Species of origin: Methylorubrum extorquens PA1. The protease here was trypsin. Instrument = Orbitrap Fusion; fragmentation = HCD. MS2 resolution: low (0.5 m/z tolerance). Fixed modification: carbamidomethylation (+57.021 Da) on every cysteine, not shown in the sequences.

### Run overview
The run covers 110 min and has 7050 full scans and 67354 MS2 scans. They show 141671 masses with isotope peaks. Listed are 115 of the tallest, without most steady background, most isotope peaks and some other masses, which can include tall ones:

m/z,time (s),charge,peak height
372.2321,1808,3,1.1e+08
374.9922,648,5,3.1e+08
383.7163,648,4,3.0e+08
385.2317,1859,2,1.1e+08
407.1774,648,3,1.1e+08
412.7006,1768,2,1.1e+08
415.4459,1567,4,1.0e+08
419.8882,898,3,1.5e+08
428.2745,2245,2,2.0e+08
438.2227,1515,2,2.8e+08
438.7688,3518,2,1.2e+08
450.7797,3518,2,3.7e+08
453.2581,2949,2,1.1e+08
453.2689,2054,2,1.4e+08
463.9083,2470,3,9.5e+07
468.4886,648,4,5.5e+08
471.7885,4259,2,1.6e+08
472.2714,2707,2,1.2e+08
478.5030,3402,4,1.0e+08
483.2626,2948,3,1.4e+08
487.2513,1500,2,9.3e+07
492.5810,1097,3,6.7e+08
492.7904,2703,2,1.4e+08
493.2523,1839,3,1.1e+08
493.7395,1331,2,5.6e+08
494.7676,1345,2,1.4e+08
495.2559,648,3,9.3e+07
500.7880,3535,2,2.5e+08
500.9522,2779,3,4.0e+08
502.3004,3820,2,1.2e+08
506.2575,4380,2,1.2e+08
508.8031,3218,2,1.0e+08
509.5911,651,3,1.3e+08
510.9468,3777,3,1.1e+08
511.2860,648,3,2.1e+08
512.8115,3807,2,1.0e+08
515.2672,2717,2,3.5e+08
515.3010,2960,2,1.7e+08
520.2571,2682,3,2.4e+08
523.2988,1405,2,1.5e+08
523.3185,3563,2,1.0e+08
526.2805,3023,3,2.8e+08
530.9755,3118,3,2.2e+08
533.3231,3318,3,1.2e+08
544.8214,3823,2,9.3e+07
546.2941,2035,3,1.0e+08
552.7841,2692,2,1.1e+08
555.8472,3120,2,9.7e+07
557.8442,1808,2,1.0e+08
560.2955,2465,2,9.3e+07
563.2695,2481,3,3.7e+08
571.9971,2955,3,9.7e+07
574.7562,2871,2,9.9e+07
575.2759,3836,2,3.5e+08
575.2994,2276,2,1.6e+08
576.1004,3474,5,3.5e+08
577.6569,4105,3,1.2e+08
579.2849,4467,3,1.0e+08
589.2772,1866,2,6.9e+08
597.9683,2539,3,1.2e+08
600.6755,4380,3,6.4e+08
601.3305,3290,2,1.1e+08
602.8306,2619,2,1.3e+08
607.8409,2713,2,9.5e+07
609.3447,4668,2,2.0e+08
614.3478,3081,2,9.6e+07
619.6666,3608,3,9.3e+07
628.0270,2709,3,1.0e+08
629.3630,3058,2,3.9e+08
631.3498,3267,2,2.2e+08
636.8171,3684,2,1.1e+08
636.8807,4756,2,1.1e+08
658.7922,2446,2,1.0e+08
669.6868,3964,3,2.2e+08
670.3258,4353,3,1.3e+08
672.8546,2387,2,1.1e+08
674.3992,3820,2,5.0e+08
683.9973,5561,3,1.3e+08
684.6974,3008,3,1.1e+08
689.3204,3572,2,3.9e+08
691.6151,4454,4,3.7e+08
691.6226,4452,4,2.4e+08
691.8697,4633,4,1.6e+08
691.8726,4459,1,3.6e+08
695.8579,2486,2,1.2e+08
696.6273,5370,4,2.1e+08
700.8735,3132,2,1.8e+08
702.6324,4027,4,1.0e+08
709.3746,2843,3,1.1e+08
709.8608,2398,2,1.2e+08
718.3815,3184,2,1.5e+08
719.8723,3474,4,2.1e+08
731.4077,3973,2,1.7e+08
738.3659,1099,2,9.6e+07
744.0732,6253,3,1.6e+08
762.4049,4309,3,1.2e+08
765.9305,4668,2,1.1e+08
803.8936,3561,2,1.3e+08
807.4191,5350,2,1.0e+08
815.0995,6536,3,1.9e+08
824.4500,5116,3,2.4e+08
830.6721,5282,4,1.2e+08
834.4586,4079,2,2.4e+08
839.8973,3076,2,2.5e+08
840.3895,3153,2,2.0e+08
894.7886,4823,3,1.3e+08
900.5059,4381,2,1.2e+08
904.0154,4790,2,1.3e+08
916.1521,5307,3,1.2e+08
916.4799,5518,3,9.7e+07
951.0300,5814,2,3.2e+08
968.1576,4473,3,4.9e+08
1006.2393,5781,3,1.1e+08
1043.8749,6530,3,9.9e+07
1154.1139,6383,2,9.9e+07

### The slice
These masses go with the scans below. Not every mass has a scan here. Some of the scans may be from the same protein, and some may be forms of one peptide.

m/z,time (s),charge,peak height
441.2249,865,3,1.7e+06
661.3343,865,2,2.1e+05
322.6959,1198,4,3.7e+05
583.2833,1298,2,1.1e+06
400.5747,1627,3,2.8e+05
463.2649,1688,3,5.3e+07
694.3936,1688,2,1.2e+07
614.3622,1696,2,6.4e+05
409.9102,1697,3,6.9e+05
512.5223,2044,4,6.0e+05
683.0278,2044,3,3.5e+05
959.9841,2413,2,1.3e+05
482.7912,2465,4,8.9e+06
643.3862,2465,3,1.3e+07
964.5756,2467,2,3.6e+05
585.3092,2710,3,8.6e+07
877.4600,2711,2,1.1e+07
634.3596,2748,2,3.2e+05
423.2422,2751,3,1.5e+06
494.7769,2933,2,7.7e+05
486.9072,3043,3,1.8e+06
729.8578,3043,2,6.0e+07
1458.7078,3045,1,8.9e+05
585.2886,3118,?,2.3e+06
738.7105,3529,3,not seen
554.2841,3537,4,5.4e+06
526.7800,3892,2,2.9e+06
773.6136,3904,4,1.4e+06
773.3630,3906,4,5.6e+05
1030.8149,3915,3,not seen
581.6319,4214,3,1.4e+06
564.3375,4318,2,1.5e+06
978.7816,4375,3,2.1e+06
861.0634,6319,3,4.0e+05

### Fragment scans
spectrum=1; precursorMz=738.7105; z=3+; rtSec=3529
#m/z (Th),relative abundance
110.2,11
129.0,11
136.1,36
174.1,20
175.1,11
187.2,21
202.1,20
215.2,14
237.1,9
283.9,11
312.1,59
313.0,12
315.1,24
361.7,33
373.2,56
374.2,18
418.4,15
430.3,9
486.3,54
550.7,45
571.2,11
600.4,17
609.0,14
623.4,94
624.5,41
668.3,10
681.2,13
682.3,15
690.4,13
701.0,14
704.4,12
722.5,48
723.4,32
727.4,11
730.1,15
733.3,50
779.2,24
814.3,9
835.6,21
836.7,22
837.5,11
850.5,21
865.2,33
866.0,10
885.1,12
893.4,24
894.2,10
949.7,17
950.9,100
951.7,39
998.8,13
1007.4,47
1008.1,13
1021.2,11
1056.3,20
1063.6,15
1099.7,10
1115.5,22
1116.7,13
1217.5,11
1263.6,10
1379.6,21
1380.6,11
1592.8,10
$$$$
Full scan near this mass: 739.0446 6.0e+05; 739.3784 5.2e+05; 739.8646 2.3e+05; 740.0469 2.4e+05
Top candidate: NSIDIDREGDTYIVHLPTR
How sure: 99%
Labelled peaks:
110.2 → Imm-H
136.1 → Imm-Y
174.1 → a2
175.1 → y1
187.2 → y3^2+
202.1 → b2
312.1 → y5^2+
315.1 → b3
373.2 → y3
374.2 → y3 13C
418.4 → y7^2+
430.3 → b4
486.3 → y4
550.7 → y9^2+
609.0 → b11^2+
623.4 → y5
624.5 → y5 13C
690.4 → b12^2+
701.0 → y12^2+ or y18^3+
704.4 → y6-18
722.5 → y6
779.2 → y13^2+
814.3 → b7
835.6 → y7
836.7 → y14^2+
865.2 → b15^2+
893.4 → y15^2+
950.9 → y16^2+
1007.4 → y17^2+
1099.7 → y9
1115.5 → b10
1116.7 → b10 13C
1379.6 → b12
1380.6 → b12 13C

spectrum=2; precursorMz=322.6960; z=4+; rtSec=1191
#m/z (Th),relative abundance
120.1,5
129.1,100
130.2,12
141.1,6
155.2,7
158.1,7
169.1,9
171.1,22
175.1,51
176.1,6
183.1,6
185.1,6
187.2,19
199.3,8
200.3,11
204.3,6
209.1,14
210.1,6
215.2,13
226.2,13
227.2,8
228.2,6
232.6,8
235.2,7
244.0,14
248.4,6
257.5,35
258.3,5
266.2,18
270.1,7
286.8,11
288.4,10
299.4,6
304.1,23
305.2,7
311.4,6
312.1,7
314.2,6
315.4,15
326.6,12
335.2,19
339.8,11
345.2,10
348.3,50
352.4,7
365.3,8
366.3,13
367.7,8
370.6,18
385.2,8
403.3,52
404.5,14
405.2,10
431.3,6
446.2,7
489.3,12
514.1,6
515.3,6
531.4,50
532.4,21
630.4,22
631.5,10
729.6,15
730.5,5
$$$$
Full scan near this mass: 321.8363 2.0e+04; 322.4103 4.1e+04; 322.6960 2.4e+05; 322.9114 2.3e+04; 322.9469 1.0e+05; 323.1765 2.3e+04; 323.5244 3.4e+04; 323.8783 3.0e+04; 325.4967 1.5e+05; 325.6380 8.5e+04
Top candidate: TDKTIVVKVER
How sure: 99%
Labelled peaks:
158.1 → y1-17
175.1 → y1
244.0 → y6^3+
266.2 → y4^2+
304.1 → y2
345.2 → b3
365.3 → y6^2+
403.3 → y3
404.5 → y3 13C
446.2 → b4
531.4 → y4
532.4 → y4 13C
630.4 → y5
631.5 → y5 13C
729.6 → y6
730.5 → y6 13C

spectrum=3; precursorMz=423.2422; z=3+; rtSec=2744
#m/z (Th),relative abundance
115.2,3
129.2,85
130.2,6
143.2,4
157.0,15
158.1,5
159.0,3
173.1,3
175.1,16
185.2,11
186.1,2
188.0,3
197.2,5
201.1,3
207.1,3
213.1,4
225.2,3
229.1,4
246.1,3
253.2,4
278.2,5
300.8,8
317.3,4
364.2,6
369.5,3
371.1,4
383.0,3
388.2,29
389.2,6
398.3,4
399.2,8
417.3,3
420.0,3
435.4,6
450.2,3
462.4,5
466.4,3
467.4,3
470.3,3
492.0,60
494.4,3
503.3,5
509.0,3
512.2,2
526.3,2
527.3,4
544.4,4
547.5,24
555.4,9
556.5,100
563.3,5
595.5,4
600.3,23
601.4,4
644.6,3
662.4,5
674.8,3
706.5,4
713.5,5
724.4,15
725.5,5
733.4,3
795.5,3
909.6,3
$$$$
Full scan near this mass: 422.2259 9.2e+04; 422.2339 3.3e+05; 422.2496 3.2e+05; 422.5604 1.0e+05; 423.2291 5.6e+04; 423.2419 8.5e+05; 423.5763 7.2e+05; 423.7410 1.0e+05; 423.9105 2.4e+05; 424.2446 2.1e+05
Top candidate: GVELRIPDAAAR
How sure: 99%
Labelled peaks:
129.2 → a2
157.0 → b2
175.1 → y1
246.1 → y2
300.8 → y6^2+
317.3 → y3
388.2 → y4
389.2 → y4 13C
399.2 → b4
435.4 → y8^2+
492.0 → y9^2+
503.3 → y5
547.5 → b11^2+ or y10-18^2+
555.4 → b5
556.5 → y10^2+
600.3 → y6
601.4 → y6 13C
713.5 → y7

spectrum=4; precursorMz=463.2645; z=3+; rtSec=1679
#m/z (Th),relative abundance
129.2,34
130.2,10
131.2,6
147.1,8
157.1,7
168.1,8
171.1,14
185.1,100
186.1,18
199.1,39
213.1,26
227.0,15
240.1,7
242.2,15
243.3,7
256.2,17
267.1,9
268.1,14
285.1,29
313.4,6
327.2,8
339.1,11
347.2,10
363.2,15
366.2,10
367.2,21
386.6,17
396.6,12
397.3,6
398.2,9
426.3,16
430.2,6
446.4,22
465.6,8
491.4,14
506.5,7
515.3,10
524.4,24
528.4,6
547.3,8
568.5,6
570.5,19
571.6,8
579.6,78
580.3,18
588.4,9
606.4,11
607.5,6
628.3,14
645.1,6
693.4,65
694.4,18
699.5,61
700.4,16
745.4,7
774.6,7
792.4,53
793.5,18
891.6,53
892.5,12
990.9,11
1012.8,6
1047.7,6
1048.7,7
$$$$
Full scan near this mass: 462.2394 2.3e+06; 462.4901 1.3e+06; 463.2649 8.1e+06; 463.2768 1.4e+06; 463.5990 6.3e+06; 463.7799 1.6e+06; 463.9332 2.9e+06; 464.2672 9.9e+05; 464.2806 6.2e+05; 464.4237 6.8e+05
Top candidate: VLQGVVVSDKTDK
How sure: 99%
Labelled peaks:
129.2 → y1-18
147.1 → y1
185.1 → a2
213.1 → b2
313.4 → a3
347.2 → y6^2+
363.2 → y3
396.6 → y7^2+
398.2 → b4
446.4 → y8^2+
491.4 → y4
515.3 → y10-18^2+
524.4 → y10^2+
579.6 → y11-18^2+
588.4 → y11^2+ or y5-18
606.4 → y5
645.1 → y12^2+
693.4 → y6
694.4 → y6 13C
792.4 → y7
793.5 → y7 13C
891.6 → y8
892.5 → y8 13C
1047.7 → y10

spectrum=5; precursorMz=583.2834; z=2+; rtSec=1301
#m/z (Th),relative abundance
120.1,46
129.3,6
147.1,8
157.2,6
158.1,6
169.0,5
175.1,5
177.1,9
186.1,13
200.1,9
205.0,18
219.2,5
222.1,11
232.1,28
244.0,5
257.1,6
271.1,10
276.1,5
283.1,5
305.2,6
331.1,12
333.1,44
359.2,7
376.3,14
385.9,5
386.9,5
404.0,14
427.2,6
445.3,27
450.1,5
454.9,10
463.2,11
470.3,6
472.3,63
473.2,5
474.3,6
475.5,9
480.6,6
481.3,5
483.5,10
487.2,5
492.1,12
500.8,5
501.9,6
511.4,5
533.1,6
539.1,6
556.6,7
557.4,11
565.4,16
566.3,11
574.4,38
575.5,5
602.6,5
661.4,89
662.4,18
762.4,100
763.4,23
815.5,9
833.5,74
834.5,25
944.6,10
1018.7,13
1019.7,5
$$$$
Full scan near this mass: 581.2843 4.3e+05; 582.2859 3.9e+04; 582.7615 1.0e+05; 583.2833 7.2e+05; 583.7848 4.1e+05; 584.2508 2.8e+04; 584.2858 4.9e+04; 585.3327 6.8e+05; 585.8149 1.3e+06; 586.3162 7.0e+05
Top candidate: FGQATSENVGR
How sure: 99%
Labelled peaks:
157.2 → y1-18
175.1 → y1
177.1 → a2
205.0 → b2
232.1 → y2
305.2 → a3
331.1 → y3 or y6^2+
333.1 → b3
376.3 → a4
427.2 → y4-18
445.3 → y4
472.3 → y9-18^2+
481.3 → y9^2+
487.2 → b5-18
661.4 → y6
662.4 → y6 13C
762.4 → y7
763.4 → y7 13C
833.5 → y8
834.5 → y8 13C
1018.7 → y10
1019.7 → y10 13C

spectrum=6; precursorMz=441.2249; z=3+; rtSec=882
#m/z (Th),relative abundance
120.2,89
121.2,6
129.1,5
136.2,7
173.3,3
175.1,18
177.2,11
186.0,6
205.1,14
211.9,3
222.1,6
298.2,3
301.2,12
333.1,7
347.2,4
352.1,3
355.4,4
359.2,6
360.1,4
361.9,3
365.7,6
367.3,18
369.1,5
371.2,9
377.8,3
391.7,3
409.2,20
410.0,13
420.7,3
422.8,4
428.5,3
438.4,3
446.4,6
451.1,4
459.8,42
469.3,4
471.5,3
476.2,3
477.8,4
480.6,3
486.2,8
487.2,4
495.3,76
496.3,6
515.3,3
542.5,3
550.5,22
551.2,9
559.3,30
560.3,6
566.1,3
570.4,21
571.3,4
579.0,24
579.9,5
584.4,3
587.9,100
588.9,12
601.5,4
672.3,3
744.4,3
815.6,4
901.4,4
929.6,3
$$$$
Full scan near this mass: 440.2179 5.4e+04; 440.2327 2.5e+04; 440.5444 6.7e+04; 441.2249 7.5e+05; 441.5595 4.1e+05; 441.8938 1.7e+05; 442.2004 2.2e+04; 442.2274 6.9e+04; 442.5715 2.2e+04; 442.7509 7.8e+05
Against scan 5, the neutral mass is about 156.10 Da heavier. Recurring here: that scan's b2, b3 and y1. Moved by the same mass, divided by the ion's charge: scan 5's y9^2+ to 559.3 (y10^2+ here).
Top candidate: FGQATSENVGRR
How sure: 99%
Labelled peaks:
120.2 → Imm-F
175.1 → y1
177.2 → a2
205.1 → b2
333.1 → b3
365.7 → y6^2+
367.3 → y10-18^3+
371.2 → y3-17
409.2 → y7^2+ or b8-18^2+
459.8 → y8^2+
469.3 → y4-18
486.2 → y9-18^2+
495.3 → y9^2+
550.5 → y10-18^2+
559.3 → y10^2+
579.0 → y11-18^2+
587.9 → y11^2+

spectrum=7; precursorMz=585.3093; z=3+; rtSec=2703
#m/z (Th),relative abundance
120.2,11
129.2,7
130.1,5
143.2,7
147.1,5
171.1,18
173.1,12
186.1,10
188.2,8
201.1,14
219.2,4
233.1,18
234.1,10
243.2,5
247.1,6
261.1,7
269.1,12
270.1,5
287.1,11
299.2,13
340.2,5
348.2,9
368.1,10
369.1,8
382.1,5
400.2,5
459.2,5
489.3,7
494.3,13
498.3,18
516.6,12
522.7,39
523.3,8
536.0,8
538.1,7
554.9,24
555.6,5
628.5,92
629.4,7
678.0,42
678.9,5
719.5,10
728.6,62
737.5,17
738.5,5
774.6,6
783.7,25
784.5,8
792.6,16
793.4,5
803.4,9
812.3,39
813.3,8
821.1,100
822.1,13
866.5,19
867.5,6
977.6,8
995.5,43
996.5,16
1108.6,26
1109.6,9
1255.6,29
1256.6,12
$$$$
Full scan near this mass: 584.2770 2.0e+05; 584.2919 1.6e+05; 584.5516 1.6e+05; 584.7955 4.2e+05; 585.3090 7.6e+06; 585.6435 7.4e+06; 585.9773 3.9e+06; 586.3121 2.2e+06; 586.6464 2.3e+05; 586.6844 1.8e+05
Top candidate: IGQTVFIEESRPYSK
How sure: 99%
Labelled peaks:
120.2 → Imm-F
129.2 → y1-18
143.2 → a2
147.1 → y1
171.1 → b2
299.2 → b3
400.2 → b4
489.3 → y8-18^2+
494.3 → y4
498.3 → y8^2+
554.9 → y9^2+
628.5 → y10^2+
678.0 → y11^2+
719.5 → y12-18^2+ or y6-18
728.6 → y12^2+
737.5 → y6
738.5 → y6 13C
792.6 → y13^2+
821.1 → y14^2+
866.5 → y7
867.5 → y7 13C
995.5 → y8
996.5 → y8 13C
1108.6 → y9
1109.6 → y9 13C
1255.6 → y10
1256.6 → y10 13C

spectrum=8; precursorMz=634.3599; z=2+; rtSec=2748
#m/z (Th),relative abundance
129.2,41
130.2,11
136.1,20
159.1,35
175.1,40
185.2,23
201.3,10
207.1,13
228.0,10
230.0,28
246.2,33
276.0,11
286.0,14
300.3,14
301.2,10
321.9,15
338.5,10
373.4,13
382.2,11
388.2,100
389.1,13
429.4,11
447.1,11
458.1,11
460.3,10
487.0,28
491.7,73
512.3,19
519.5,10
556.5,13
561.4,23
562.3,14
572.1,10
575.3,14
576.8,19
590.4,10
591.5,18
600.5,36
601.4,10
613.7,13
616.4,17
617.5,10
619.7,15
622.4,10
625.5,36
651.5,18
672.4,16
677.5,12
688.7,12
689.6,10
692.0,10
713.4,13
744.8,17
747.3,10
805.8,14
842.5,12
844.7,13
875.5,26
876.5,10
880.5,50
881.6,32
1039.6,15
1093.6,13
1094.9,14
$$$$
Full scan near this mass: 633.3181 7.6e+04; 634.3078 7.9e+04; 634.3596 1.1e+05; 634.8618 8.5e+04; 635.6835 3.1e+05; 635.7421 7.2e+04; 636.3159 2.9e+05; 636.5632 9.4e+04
Same neutral mass as scan 3, in a different charge state and at about the same time. The peaks in common include scan 3's y1, y2, y4, y6, y7, y9^2+ and y10^2+.
Top candidate: GVELRIPDAAAR
How sure: 99%
Labelled peaks:
129.2 → a2
175.1 → y1
246.2 → y2
286.0 → b3
388.2 → y4
389.1 → y4 13C
491.7 → y9^2+
556.5 → y10^2+
600.5 → y6
601.4 → y6 13C
625.5 → parent-18^2+
713.4 → y7
880.5 → b8
881.6 → b8 13C
1093.6 → b11

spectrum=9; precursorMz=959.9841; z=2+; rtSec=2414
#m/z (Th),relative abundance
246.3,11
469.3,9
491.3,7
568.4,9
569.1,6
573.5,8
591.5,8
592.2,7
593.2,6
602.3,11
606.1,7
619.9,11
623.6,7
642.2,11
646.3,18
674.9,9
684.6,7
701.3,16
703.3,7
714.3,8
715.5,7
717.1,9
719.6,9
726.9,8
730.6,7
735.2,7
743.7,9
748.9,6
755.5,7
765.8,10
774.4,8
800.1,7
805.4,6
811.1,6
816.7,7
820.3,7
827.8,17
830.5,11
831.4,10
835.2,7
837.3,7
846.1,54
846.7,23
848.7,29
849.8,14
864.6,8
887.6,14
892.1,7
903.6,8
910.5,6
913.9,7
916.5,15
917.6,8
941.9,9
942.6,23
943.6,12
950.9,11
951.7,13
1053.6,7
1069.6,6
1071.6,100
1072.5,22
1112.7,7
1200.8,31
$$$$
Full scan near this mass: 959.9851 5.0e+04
Top candidate: IDFGGTKEPSIQQQGASR
How sure: 99%
Labelled peaks:
573.5 → b6-18
591.5 → b6
646.3 → y6
719.6 → b7
765.8 → b14^2+
774.4 → y7
830.5 → b8-18
846.1 → y16^2+
848.7 → b8
849.8 → b8 13C
887.6 → y8
903.6 → y17^2+
950.9 → parent-18^2+
1053.6 → y10-18
1071.6 → y10
1072.5 → y10 13C
1200.8 → y11

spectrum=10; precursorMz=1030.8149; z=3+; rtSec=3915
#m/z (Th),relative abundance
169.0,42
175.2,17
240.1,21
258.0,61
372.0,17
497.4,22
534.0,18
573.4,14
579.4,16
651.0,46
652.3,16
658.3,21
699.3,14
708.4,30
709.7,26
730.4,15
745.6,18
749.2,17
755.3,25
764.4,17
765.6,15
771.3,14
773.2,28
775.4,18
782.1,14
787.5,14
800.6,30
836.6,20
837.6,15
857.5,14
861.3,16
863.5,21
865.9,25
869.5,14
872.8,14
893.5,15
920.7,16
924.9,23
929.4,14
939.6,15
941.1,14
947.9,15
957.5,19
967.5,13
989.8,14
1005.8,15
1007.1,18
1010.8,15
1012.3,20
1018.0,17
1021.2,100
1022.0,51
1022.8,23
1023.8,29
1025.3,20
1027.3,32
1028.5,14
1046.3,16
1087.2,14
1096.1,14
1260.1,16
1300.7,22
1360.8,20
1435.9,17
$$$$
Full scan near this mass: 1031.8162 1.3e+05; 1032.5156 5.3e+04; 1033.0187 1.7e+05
Top candidate: RVMADGSDLTDAQPAFDPQTHEPMVSFK
How sure: 90%
Labelled peaks:
573.4 → b5
651.0 → y11^2+
699.3 → b7-18
708.4 → y6
782.1 → y13^2+
865.9 → y15^2+
957.5 → y8-17
1028.5 → b10-18
1300.7 → y11
1360.8 → b13

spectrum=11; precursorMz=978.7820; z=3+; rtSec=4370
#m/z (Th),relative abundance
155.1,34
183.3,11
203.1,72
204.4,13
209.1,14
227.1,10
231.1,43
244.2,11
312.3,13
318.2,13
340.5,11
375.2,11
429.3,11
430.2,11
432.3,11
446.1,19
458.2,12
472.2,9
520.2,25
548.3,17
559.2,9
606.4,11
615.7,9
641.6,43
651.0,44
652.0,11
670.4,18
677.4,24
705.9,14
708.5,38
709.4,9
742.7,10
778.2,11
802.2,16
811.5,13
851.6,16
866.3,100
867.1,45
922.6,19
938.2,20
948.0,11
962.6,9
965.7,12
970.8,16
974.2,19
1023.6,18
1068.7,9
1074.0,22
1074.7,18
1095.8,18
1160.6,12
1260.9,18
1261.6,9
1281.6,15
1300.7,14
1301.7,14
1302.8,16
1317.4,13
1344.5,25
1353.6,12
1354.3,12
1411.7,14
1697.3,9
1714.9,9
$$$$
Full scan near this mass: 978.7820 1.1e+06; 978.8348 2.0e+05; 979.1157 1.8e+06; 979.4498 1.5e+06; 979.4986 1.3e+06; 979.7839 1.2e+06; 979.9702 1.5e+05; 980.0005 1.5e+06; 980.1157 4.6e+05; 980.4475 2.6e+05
Top candidate: VMADGSDLTDAQPAFDPQTHEPMVSFK
How sure: 90%
Labelled peaks:
203.1 → a2
231.1 → b2
651.0 → y11^2+ or b13^2+
708.5 → y6
709.4 → y6 13C
866.3 → b17^2+ or y15^2+
965.7 → y17^2+
1074.0 → y19^2+
1300.7 → y11
1301.7 → y11 13C
1317.4 → y24^2+

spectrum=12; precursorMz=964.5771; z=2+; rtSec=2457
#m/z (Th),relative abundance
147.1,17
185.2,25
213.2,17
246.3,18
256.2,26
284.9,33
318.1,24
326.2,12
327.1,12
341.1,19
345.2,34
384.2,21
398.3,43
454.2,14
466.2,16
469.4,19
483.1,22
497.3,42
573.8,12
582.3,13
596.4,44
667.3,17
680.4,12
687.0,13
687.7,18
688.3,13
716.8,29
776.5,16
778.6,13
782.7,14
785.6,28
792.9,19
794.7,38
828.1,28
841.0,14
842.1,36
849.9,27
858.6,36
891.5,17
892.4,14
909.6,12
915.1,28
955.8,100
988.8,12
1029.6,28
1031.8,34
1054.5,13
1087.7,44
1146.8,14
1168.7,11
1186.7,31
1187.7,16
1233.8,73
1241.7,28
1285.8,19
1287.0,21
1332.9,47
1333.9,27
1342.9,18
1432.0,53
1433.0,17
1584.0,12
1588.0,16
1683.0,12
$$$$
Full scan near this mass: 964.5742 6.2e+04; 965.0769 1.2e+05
Relative to scan 4, the neutral mass is about 540.37 Da heavier. Shared peaks include that scan's b2, b4 and y1. Moved by the same mass, divided by the ion's charge: scan 4's y4 to 1031.8 (y9 here), y5 to 1146.8 (y10 here), y6 to 1233.8 (y11 here), y7 to 1332.9 (y12 here), y7^2+ to 667.3 (y12^2+ here).
Top candidate: VLQGVVVSDKTDKTIVVK
How sure: 99%
Labelled peaks:
147.1 → y1
185.2 → a2
213.2 → b2
246.3 → y2
341.1 → b3
345.2 → y3
398.3 → b4
469.4 → a5
497.3 → b5
596.4 → b6
667.3 → y12^2+
687.7 → y6
716.8 → y13^2+
782.7 → b8
785.6 → y7-17 or y15-18^2+
794.7 → y15^2+
842.1 → b16^2+
858.6 → y16^2+
915.1 → y17^2+
955.8 → parent-18^2+
1031.8 → y9
1146.8 → y10
1233.8 → y11
1241.7 → b12
1332.9 → y12
1333.9 → y12 13C
1432.0 → y13
1433.0 → y13 13C
1584.0 → b15
1588.0 → y15
1683.0 → b16

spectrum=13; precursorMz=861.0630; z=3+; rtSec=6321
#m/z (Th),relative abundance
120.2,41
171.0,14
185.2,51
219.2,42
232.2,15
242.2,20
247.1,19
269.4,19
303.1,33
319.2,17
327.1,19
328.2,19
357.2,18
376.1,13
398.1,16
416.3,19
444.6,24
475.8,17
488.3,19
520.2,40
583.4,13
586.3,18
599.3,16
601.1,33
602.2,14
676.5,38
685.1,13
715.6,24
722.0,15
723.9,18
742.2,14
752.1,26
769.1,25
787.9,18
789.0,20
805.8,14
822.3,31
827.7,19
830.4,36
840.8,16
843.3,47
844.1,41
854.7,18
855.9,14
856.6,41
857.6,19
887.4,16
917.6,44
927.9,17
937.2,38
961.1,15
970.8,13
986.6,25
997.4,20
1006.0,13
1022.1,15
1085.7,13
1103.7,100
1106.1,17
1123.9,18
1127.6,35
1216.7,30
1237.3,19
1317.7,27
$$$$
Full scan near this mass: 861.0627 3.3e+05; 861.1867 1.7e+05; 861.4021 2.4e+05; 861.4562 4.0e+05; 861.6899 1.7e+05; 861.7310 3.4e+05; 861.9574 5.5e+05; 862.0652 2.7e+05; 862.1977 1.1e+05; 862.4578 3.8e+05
Top candidate: VIDPNAVGMMNAMMHDVFTMGTAK
How sure: 90%
Labelled peaks:
120.2 → Imm-F
185.2 → a2
319.2 → y3
376.1 → y4
685.1 → y12^2+
752.1 → y21^3+
843.3 → y15^2+
937.2 → y17^2+
986.6 → y18^2+
1022.1 → y19^2+
1103.7 → b20^2+
1127.6 → y21^2+
1237.3 → y11

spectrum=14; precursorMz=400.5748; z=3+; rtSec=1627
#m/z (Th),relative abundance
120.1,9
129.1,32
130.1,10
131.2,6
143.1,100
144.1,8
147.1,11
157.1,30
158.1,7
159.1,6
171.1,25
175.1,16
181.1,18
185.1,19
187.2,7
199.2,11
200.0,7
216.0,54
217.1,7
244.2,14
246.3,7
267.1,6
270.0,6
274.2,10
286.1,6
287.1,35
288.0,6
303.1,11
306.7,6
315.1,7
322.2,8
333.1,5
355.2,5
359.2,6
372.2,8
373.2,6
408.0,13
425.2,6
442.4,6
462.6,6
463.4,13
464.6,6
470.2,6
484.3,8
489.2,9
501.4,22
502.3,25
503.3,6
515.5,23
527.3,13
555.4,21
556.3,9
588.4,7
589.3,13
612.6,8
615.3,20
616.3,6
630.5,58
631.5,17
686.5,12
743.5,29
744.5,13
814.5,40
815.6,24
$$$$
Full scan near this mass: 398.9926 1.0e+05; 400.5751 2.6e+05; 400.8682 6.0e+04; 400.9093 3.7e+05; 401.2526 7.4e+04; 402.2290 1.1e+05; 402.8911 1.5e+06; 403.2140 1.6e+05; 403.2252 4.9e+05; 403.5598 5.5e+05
Top candidate: AVSQAIEVVRK
How sure: 99%
Labelled peaks:
129.1 → y1-18
143.1 → a2
147.1 → y1
171.1 → b2
303.1 → y2
306.7 → y5-18^2+
372.2 → y6^2+
408.0 → y7^2+
484.3 → y4-17
501.4 → y4
515.5 → y9^2+
527.3 → b10^2+
630.5 → y5
631.5 → y5 13C
743.5 → y6
744.5 → y6 13C
814.5 → y7
815.6 → y7 13C

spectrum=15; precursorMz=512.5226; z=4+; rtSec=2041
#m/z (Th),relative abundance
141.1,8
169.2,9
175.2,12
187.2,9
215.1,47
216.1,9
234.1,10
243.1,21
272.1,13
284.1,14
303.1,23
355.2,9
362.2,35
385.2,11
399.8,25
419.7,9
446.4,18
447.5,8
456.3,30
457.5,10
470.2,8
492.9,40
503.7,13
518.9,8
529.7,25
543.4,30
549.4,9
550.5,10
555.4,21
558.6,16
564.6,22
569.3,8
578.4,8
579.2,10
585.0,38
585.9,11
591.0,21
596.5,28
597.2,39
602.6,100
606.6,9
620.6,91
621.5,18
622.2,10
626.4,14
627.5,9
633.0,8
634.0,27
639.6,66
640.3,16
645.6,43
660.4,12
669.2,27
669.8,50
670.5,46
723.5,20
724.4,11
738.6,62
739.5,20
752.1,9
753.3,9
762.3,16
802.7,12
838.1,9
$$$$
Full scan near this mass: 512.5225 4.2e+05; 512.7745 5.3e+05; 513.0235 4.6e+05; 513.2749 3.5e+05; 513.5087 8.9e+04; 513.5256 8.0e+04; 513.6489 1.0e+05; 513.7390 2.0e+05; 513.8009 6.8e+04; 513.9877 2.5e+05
Top candidate: LENSQHVAAIADRPLEQR
How sure: 99%
Labelled peaks:
175.2 → y1
215.1 → a2
243.1 → b2
303.1 → y2
355.2 → b6^2+
492.9 → y13^3+ or y8^2+
549.4 → y9^2+
585.0 → y10^2+
602.6 → y16^3+
620.6 → y11^2+
645.6 → y17^3+
669.8 → y12^2+
738.6 → y13^2+
752.1 → b14^2+
802.7 → y14^2+

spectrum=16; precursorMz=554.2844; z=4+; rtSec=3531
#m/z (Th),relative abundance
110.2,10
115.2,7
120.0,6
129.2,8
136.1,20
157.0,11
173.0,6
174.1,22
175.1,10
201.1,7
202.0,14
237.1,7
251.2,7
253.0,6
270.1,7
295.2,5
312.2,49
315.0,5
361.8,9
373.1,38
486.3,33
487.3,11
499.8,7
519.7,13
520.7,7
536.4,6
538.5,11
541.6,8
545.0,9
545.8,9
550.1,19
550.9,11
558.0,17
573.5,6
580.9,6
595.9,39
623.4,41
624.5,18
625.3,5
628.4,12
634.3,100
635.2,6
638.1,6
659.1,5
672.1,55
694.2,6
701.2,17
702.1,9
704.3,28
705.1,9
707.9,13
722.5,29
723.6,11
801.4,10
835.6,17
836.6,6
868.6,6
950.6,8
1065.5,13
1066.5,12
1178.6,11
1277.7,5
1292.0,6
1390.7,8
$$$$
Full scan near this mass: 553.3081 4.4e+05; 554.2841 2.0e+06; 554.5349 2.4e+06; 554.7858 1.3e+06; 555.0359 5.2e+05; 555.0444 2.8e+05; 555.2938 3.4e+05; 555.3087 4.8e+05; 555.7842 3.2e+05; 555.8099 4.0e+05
The same neutral mass as scan 1, at another charge and at about the same time. The peaks in common include that scan's b3, y3, y4, y5, y5^2+, y6, y7 and y16^2+.
Top candidate: NSIDIDREGDTYIVHLPTR
How sure: 99%
Labelled peaks:
110.2 → Imm-H
136.1 → Imm-Y
157.0 → y1-18
174.1 → a2
202.0 → b2
312.2 → y5^2+
315.0 → b3
373.1 → y3
486.3 → y4
487.3 → y4 13C
499.8 → y8^2+
519.7 → y13^3+
558.0 → y14^3+ or b10^2+
595.9 → y15^3+
623.4 → y5
624.5 → y5 13C
634.3 → y16^3+
672.1 → y17^3+
701.2 → y12^2+
704.3 → y6-18
705.1 → y6-18 13C
722.5 → y6
723.6 → y6 13C
835.6 → y7
950.6 → y16^2+

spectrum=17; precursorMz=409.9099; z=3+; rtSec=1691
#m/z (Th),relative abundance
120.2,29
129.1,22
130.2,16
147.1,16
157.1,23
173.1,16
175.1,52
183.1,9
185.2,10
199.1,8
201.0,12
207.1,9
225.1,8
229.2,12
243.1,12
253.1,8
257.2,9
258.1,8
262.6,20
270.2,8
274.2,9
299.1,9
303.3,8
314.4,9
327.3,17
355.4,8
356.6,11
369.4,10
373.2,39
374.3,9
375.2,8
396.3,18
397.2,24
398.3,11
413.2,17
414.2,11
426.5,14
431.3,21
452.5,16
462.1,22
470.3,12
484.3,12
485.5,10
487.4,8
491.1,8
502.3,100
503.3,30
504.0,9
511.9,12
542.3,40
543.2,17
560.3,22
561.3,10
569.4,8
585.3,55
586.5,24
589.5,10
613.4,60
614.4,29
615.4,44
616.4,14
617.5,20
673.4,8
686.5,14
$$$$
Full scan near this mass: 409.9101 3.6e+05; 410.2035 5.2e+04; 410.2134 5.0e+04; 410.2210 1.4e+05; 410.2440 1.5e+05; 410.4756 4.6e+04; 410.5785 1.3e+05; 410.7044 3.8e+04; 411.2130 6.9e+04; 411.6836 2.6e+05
Top candidate: RAVSQAIEVVR
How sure: 99%
Labelled peaks:
129.1 → a1
175.1 → y1
274.2 → y2
373.2 → y3
374.3 → y3 13C
397.2 → b4-17
502.3 → y4
503.3 → y4 13C
542.3 → b5
543.2 → b5 13C
613.4 → b6
614.4 → b6 13C
615.4 → y5
616.4 → y5 13C

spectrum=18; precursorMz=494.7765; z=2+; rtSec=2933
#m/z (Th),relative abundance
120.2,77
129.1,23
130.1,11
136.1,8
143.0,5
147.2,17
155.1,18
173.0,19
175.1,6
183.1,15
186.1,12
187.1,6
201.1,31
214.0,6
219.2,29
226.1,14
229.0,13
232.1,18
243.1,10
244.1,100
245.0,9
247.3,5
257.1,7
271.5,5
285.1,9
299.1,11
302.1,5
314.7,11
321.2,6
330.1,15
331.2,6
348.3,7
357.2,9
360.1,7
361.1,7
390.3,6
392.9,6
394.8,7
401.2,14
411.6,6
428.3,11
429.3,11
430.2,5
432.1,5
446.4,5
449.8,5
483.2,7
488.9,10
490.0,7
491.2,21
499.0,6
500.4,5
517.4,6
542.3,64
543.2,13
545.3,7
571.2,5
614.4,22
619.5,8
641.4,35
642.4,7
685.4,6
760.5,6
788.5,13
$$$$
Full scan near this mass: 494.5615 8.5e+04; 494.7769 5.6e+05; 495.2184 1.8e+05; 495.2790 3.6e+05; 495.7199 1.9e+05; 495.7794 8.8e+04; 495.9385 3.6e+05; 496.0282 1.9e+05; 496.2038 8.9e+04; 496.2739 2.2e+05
Top candidate: EAFVNALPK
How sure: 99%
Labelled peaks:
120.2 → Imm-F
129.1 → y1-18
147.2 → y1
173.0 → a2
183.1 → b2-18
201.1 → b2
226.1 → y2-18
244.1 → y2
321.2 → y6^2+
330.1 → b3-18
348.3 → b3
357.2 → y3
394.8 → y7^2+
428.3 → y4
542.3 → y5
641.4 → y6
642.4 → y6 13C
788.5 → y7

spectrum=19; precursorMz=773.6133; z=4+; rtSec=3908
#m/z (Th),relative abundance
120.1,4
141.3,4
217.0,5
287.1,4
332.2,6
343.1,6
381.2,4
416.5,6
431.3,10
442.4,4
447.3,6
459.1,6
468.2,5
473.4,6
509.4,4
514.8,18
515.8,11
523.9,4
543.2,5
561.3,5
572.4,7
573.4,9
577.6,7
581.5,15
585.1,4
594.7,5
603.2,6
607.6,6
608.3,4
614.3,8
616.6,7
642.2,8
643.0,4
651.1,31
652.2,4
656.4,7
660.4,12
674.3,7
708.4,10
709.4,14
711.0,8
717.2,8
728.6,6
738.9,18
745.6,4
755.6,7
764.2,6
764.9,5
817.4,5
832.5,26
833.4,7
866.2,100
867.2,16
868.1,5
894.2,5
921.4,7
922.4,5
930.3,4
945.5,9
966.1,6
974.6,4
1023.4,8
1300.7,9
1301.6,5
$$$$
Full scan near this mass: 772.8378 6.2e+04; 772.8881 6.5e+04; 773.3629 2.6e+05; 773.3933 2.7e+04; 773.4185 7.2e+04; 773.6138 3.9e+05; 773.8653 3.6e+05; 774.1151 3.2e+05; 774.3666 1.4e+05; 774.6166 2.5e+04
Top candidate: RVMADGSDLTDAQPAFDPQTHEPMVSFK at M+1
How sure: 85%
Labelled peaks:
120.1 → Imm-F
381.2 → y3
473.4 → b9^2+
514.8 → b10-18^2+
523.9 → b10^2+
573.4 → b5
581.5 → b11^2+
651.1 → y11^2+
708.4 → y6
717.2 → b7
764.9 → b15^2+
817.4 → y14^2+
832.5 → b8
833.4 → b8 13C
866.2 → y15^2+
945.5 → b9
974.6 → y8
1023.4 → y18^2+
1300.7 → y11
1301.6 → y11 13C

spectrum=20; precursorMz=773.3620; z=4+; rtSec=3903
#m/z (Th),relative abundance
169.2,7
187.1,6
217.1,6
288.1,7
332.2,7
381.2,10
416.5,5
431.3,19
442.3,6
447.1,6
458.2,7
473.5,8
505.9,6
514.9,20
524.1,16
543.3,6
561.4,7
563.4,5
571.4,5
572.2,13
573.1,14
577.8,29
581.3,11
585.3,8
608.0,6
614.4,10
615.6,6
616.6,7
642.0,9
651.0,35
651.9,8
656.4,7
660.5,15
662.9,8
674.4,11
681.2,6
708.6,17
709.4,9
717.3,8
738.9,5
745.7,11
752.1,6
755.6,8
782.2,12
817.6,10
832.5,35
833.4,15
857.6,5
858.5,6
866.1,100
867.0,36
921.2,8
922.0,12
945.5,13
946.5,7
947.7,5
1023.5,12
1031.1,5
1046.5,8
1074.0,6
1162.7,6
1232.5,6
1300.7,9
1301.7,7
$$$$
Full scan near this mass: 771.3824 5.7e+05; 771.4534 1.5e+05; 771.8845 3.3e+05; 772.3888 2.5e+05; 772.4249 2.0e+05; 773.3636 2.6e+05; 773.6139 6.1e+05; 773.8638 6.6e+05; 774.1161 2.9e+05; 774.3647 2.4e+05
The same neutral mass as scan 10, in a different charge state and at about the same time. The peaks in common include scan 10's y11, y11^2+, y13^2+ and y15^2+.
Top candidate: RVMADGSDLTDAQPAFDPQTHEPMVSFK
How sure: 98%
Labelled peaks:
381.2 → y3
458.2 → b4
473.5 → b9^2+
524.1 → b10^2+
577.8 → y15^3+
581.3 → b11^2+
651.0 → y11^2+
708.6 → y6 or y12^2+
717.3 → b7
782.2 → y13^2+
817.6 → y14^2+
832.5 → b8
833.4 → b8 13C
866.1 → y15^2+
945.5 → b9
946.5 → b9 13C
1023.5 → y18^2+
1046.5 → b10
1232.5 → b12
1300.7 → y11
1301.7 → y11 13C

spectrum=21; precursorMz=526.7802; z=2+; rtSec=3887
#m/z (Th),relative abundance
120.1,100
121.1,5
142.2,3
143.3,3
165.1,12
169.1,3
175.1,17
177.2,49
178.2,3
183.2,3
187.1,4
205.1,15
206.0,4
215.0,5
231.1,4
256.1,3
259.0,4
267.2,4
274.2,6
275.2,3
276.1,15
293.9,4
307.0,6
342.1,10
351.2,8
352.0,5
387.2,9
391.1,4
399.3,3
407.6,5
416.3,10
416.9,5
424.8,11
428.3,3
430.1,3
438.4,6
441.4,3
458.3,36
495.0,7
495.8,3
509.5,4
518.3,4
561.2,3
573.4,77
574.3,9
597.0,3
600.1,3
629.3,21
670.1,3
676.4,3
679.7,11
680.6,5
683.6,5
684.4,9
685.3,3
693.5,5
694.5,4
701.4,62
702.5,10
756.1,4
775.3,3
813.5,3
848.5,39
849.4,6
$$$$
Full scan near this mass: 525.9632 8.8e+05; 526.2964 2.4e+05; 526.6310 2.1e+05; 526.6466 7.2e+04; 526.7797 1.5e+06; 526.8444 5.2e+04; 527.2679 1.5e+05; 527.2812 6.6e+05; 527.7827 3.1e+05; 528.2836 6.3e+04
Top candidate: GFFQDALVR
How sure: 99%
Labelled peaks:
120.1 → Imm-F
175.1 → y1
177.2 → a2
187.1 → b2-18
205.1 → b2
274.2 → y2
351.2 → y6^2+
387.2 → y3
424.8 → y7^2+
441.4 → y4-17
458.3 → y4
573.4 → y5
574.3 → y5 13C
684.4 → y6-17
685.3 → y6-17 13C
701.4 → y6
702.5 → y6 13C
848.5 → y7
849.4 → y7 13C

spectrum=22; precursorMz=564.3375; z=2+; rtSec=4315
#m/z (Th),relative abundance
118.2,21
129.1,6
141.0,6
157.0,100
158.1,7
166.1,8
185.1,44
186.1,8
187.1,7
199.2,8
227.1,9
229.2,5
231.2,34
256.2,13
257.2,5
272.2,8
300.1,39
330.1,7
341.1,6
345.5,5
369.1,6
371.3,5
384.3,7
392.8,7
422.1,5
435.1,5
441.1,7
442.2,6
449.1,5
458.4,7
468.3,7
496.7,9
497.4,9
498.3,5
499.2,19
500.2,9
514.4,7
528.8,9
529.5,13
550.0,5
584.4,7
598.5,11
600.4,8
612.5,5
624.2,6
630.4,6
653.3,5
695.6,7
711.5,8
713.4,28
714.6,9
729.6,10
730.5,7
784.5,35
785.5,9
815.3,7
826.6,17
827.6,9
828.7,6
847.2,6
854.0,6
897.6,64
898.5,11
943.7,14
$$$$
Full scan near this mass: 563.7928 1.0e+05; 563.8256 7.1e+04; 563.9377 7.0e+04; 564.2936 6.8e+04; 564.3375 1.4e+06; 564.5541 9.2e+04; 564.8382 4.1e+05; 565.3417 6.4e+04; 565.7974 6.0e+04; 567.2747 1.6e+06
Top candidate: ALDVDKAALLV
How sure: 99%
Labelled peaks:
118.2 → y1
157.0 → a2
185.1 → b2
231.2 → y2
272.2 → a3
300.1 → b3
371.3 → a4
468.3 → y5-18
514.4 → b5
528.8 → y10^2+
695.6 → b7-18
711.5 → y7-18
713.4 → b7
714.6 → b7 13C
729.6 → y7
784.5 → b8
785.5 → b8 13C
897.6 → b9
898.5 → b9 13C
943.7 → y9

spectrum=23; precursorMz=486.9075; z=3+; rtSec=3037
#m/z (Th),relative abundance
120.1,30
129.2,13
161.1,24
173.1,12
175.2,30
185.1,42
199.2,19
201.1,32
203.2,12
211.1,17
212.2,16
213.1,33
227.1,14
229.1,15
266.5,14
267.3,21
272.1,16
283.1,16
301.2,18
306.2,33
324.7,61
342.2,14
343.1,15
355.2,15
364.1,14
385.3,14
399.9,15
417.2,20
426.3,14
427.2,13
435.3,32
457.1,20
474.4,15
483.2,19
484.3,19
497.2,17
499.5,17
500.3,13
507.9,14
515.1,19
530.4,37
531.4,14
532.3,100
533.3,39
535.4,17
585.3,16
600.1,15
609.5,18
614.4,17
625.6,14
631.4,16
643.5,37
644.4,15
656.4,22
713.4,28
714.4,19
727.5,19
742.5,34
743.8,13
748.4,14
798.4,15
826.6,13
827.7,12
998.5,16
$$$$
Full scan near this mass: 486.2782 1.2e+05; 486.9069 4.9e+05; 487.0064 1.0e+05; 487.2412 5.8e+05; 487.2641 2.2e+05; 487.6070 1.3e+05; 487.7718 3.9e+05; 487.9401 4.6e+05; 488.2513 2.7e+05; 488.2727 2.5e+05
Top candidate: LVEDQAAAAEAAGTAA
How sure: 99%
Labelled peaks:
161.1 → y2
185.1 → a2
213.1 → b2
301.2 → y4-18
342.2 → b3
399.9 → b8^2+
435.3 → b9^2+
457.1 → b4
535.4 → b11^2+
585.3 → b5
656.4 → b6
727.5 → b7
798.4 → b8
998.5 → b10

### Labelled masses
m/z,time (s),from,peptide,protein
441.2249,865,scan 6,FGQATSENVGRR,secD
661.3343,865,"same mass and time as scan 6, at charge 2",FGQATSENVGRR,secD
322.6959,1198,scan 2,TDKTIVVKVER,rpsQ
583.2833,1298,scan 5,FGQATSENVGR,secD
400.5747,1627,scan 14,AVSQAIEVVRK,secD
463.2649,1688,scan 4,VLQGVVVSDKTDK,rpsQ
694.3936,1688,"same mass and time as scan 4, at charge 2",VLQGVVVSDKTDK,rpsQ
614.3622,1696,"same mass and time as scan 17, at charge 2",RAVSQAIEVVR,secD
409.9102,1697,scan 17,RAVSQAIEVVR,secD
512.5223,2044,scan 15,LENSQHVAAIADRPLEQR,Tellurite resistance protein TerB (A0A1S1P0Y4)
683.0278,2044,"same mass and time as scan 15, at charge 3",LENSQHVAAIADRPLEQR,Tellurite resistance protein TerB (A0A1S1P0Y4)
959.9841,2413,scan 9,IDFGGTKEPSIQQQGASR,secD
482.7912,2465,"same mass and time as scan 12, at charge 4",VLQGVVVSDKTDKTIVVK,rpsQ
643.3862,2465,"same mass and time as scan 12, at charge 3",VLQGVVVSDKTDKTIVVK,rpsQ
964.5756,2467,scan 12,VLQGVVVSDKTDKTIVVK,rpsQ
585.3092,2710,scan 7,IGQTVFIEESRPYSK,rpsQ
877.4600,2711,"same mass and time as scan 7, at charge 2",IGQTVFIEESRPYSK,rpsQ
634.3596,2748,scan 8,GVELRIPDAAAR,secD
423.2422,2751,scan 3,GVELRIPDAAAR,secD
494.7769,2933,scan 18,EAFVNALPK,secD
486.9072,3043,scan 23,LVEDQAAAAEAAGTAA,rpsQ
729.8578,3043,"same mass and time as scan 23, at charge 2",LVEDQAAAAEAAGTAA,rpsQ
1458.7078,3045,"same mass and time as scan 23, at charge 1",LVEDQAAAAEAAGTAA,rpsQ
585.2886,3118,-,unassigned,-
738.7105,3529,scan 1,NSIDIDREGDTYIVHLPTR,SPOR domain-containing protein (A0A1S1P7B6)
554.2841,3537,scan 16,NSIDIDREGDTYIVHLPTR,SPOR domain-containing protein (A0A1S1P7B6)
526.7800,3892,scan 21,GFFQDALVR,Tellurite resistance protein TerB (A0A1S1P0Y4)
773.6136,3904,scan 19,RVMADGSDLTDAQPAFDPQTHEPMVSFK at M+1,secD
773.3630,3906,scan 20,RVMADGSDLTDAQPAFDPQTHEPMVSFK,secD
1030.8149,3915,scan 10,RVMADGSDLTDAQPAFDPQTHEPMVSFK,secD
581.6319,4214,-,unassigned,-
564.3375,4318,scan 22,ALDVDKAALLV,Tellurite resistance protein TerB (A0A1S1P0Y4)
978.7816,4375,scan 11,VMADGSDLTDAQPAFDPQTHEPMVSFK,secD
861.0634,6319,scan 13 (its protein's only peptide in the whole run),VIDPNAVGMMNAMMHDVFTMGTAK,"Penicillin-binding protein, 1A family (B7KVS0) (rests on one peptide)"

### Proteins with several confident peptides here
- Scans 2, 4, 7, 12 and 23: 5 peptides of Small ribosomal subunit protein uS17 (rpsQ, A9W4R0, Methylorubrum extorquens). These scans cover residues 5-25, 53-67 and 73-88 of its 88 residues.
- Scans 3, 5, 6, 8, 9, 10, 11, 14, 17, 18, 19 and 20: 9 peptides of Protein translocase subunit SecD (secD, A0A1S1P3C0, Methylorubrum extorquens). These scans cover residues 34-42, 107-118, 168-179, 181-198, 253-280 and 289-300 of its 532 residues.
- Scans 15, 21 and 22: 3 peptides of Tellurite resistance protein TerB (BK022_23580, A0A1S1P0Y4, Methylorubrum extorquens). These scans cover residues 2-10, 87-104 and 134-144 of its 144 residues.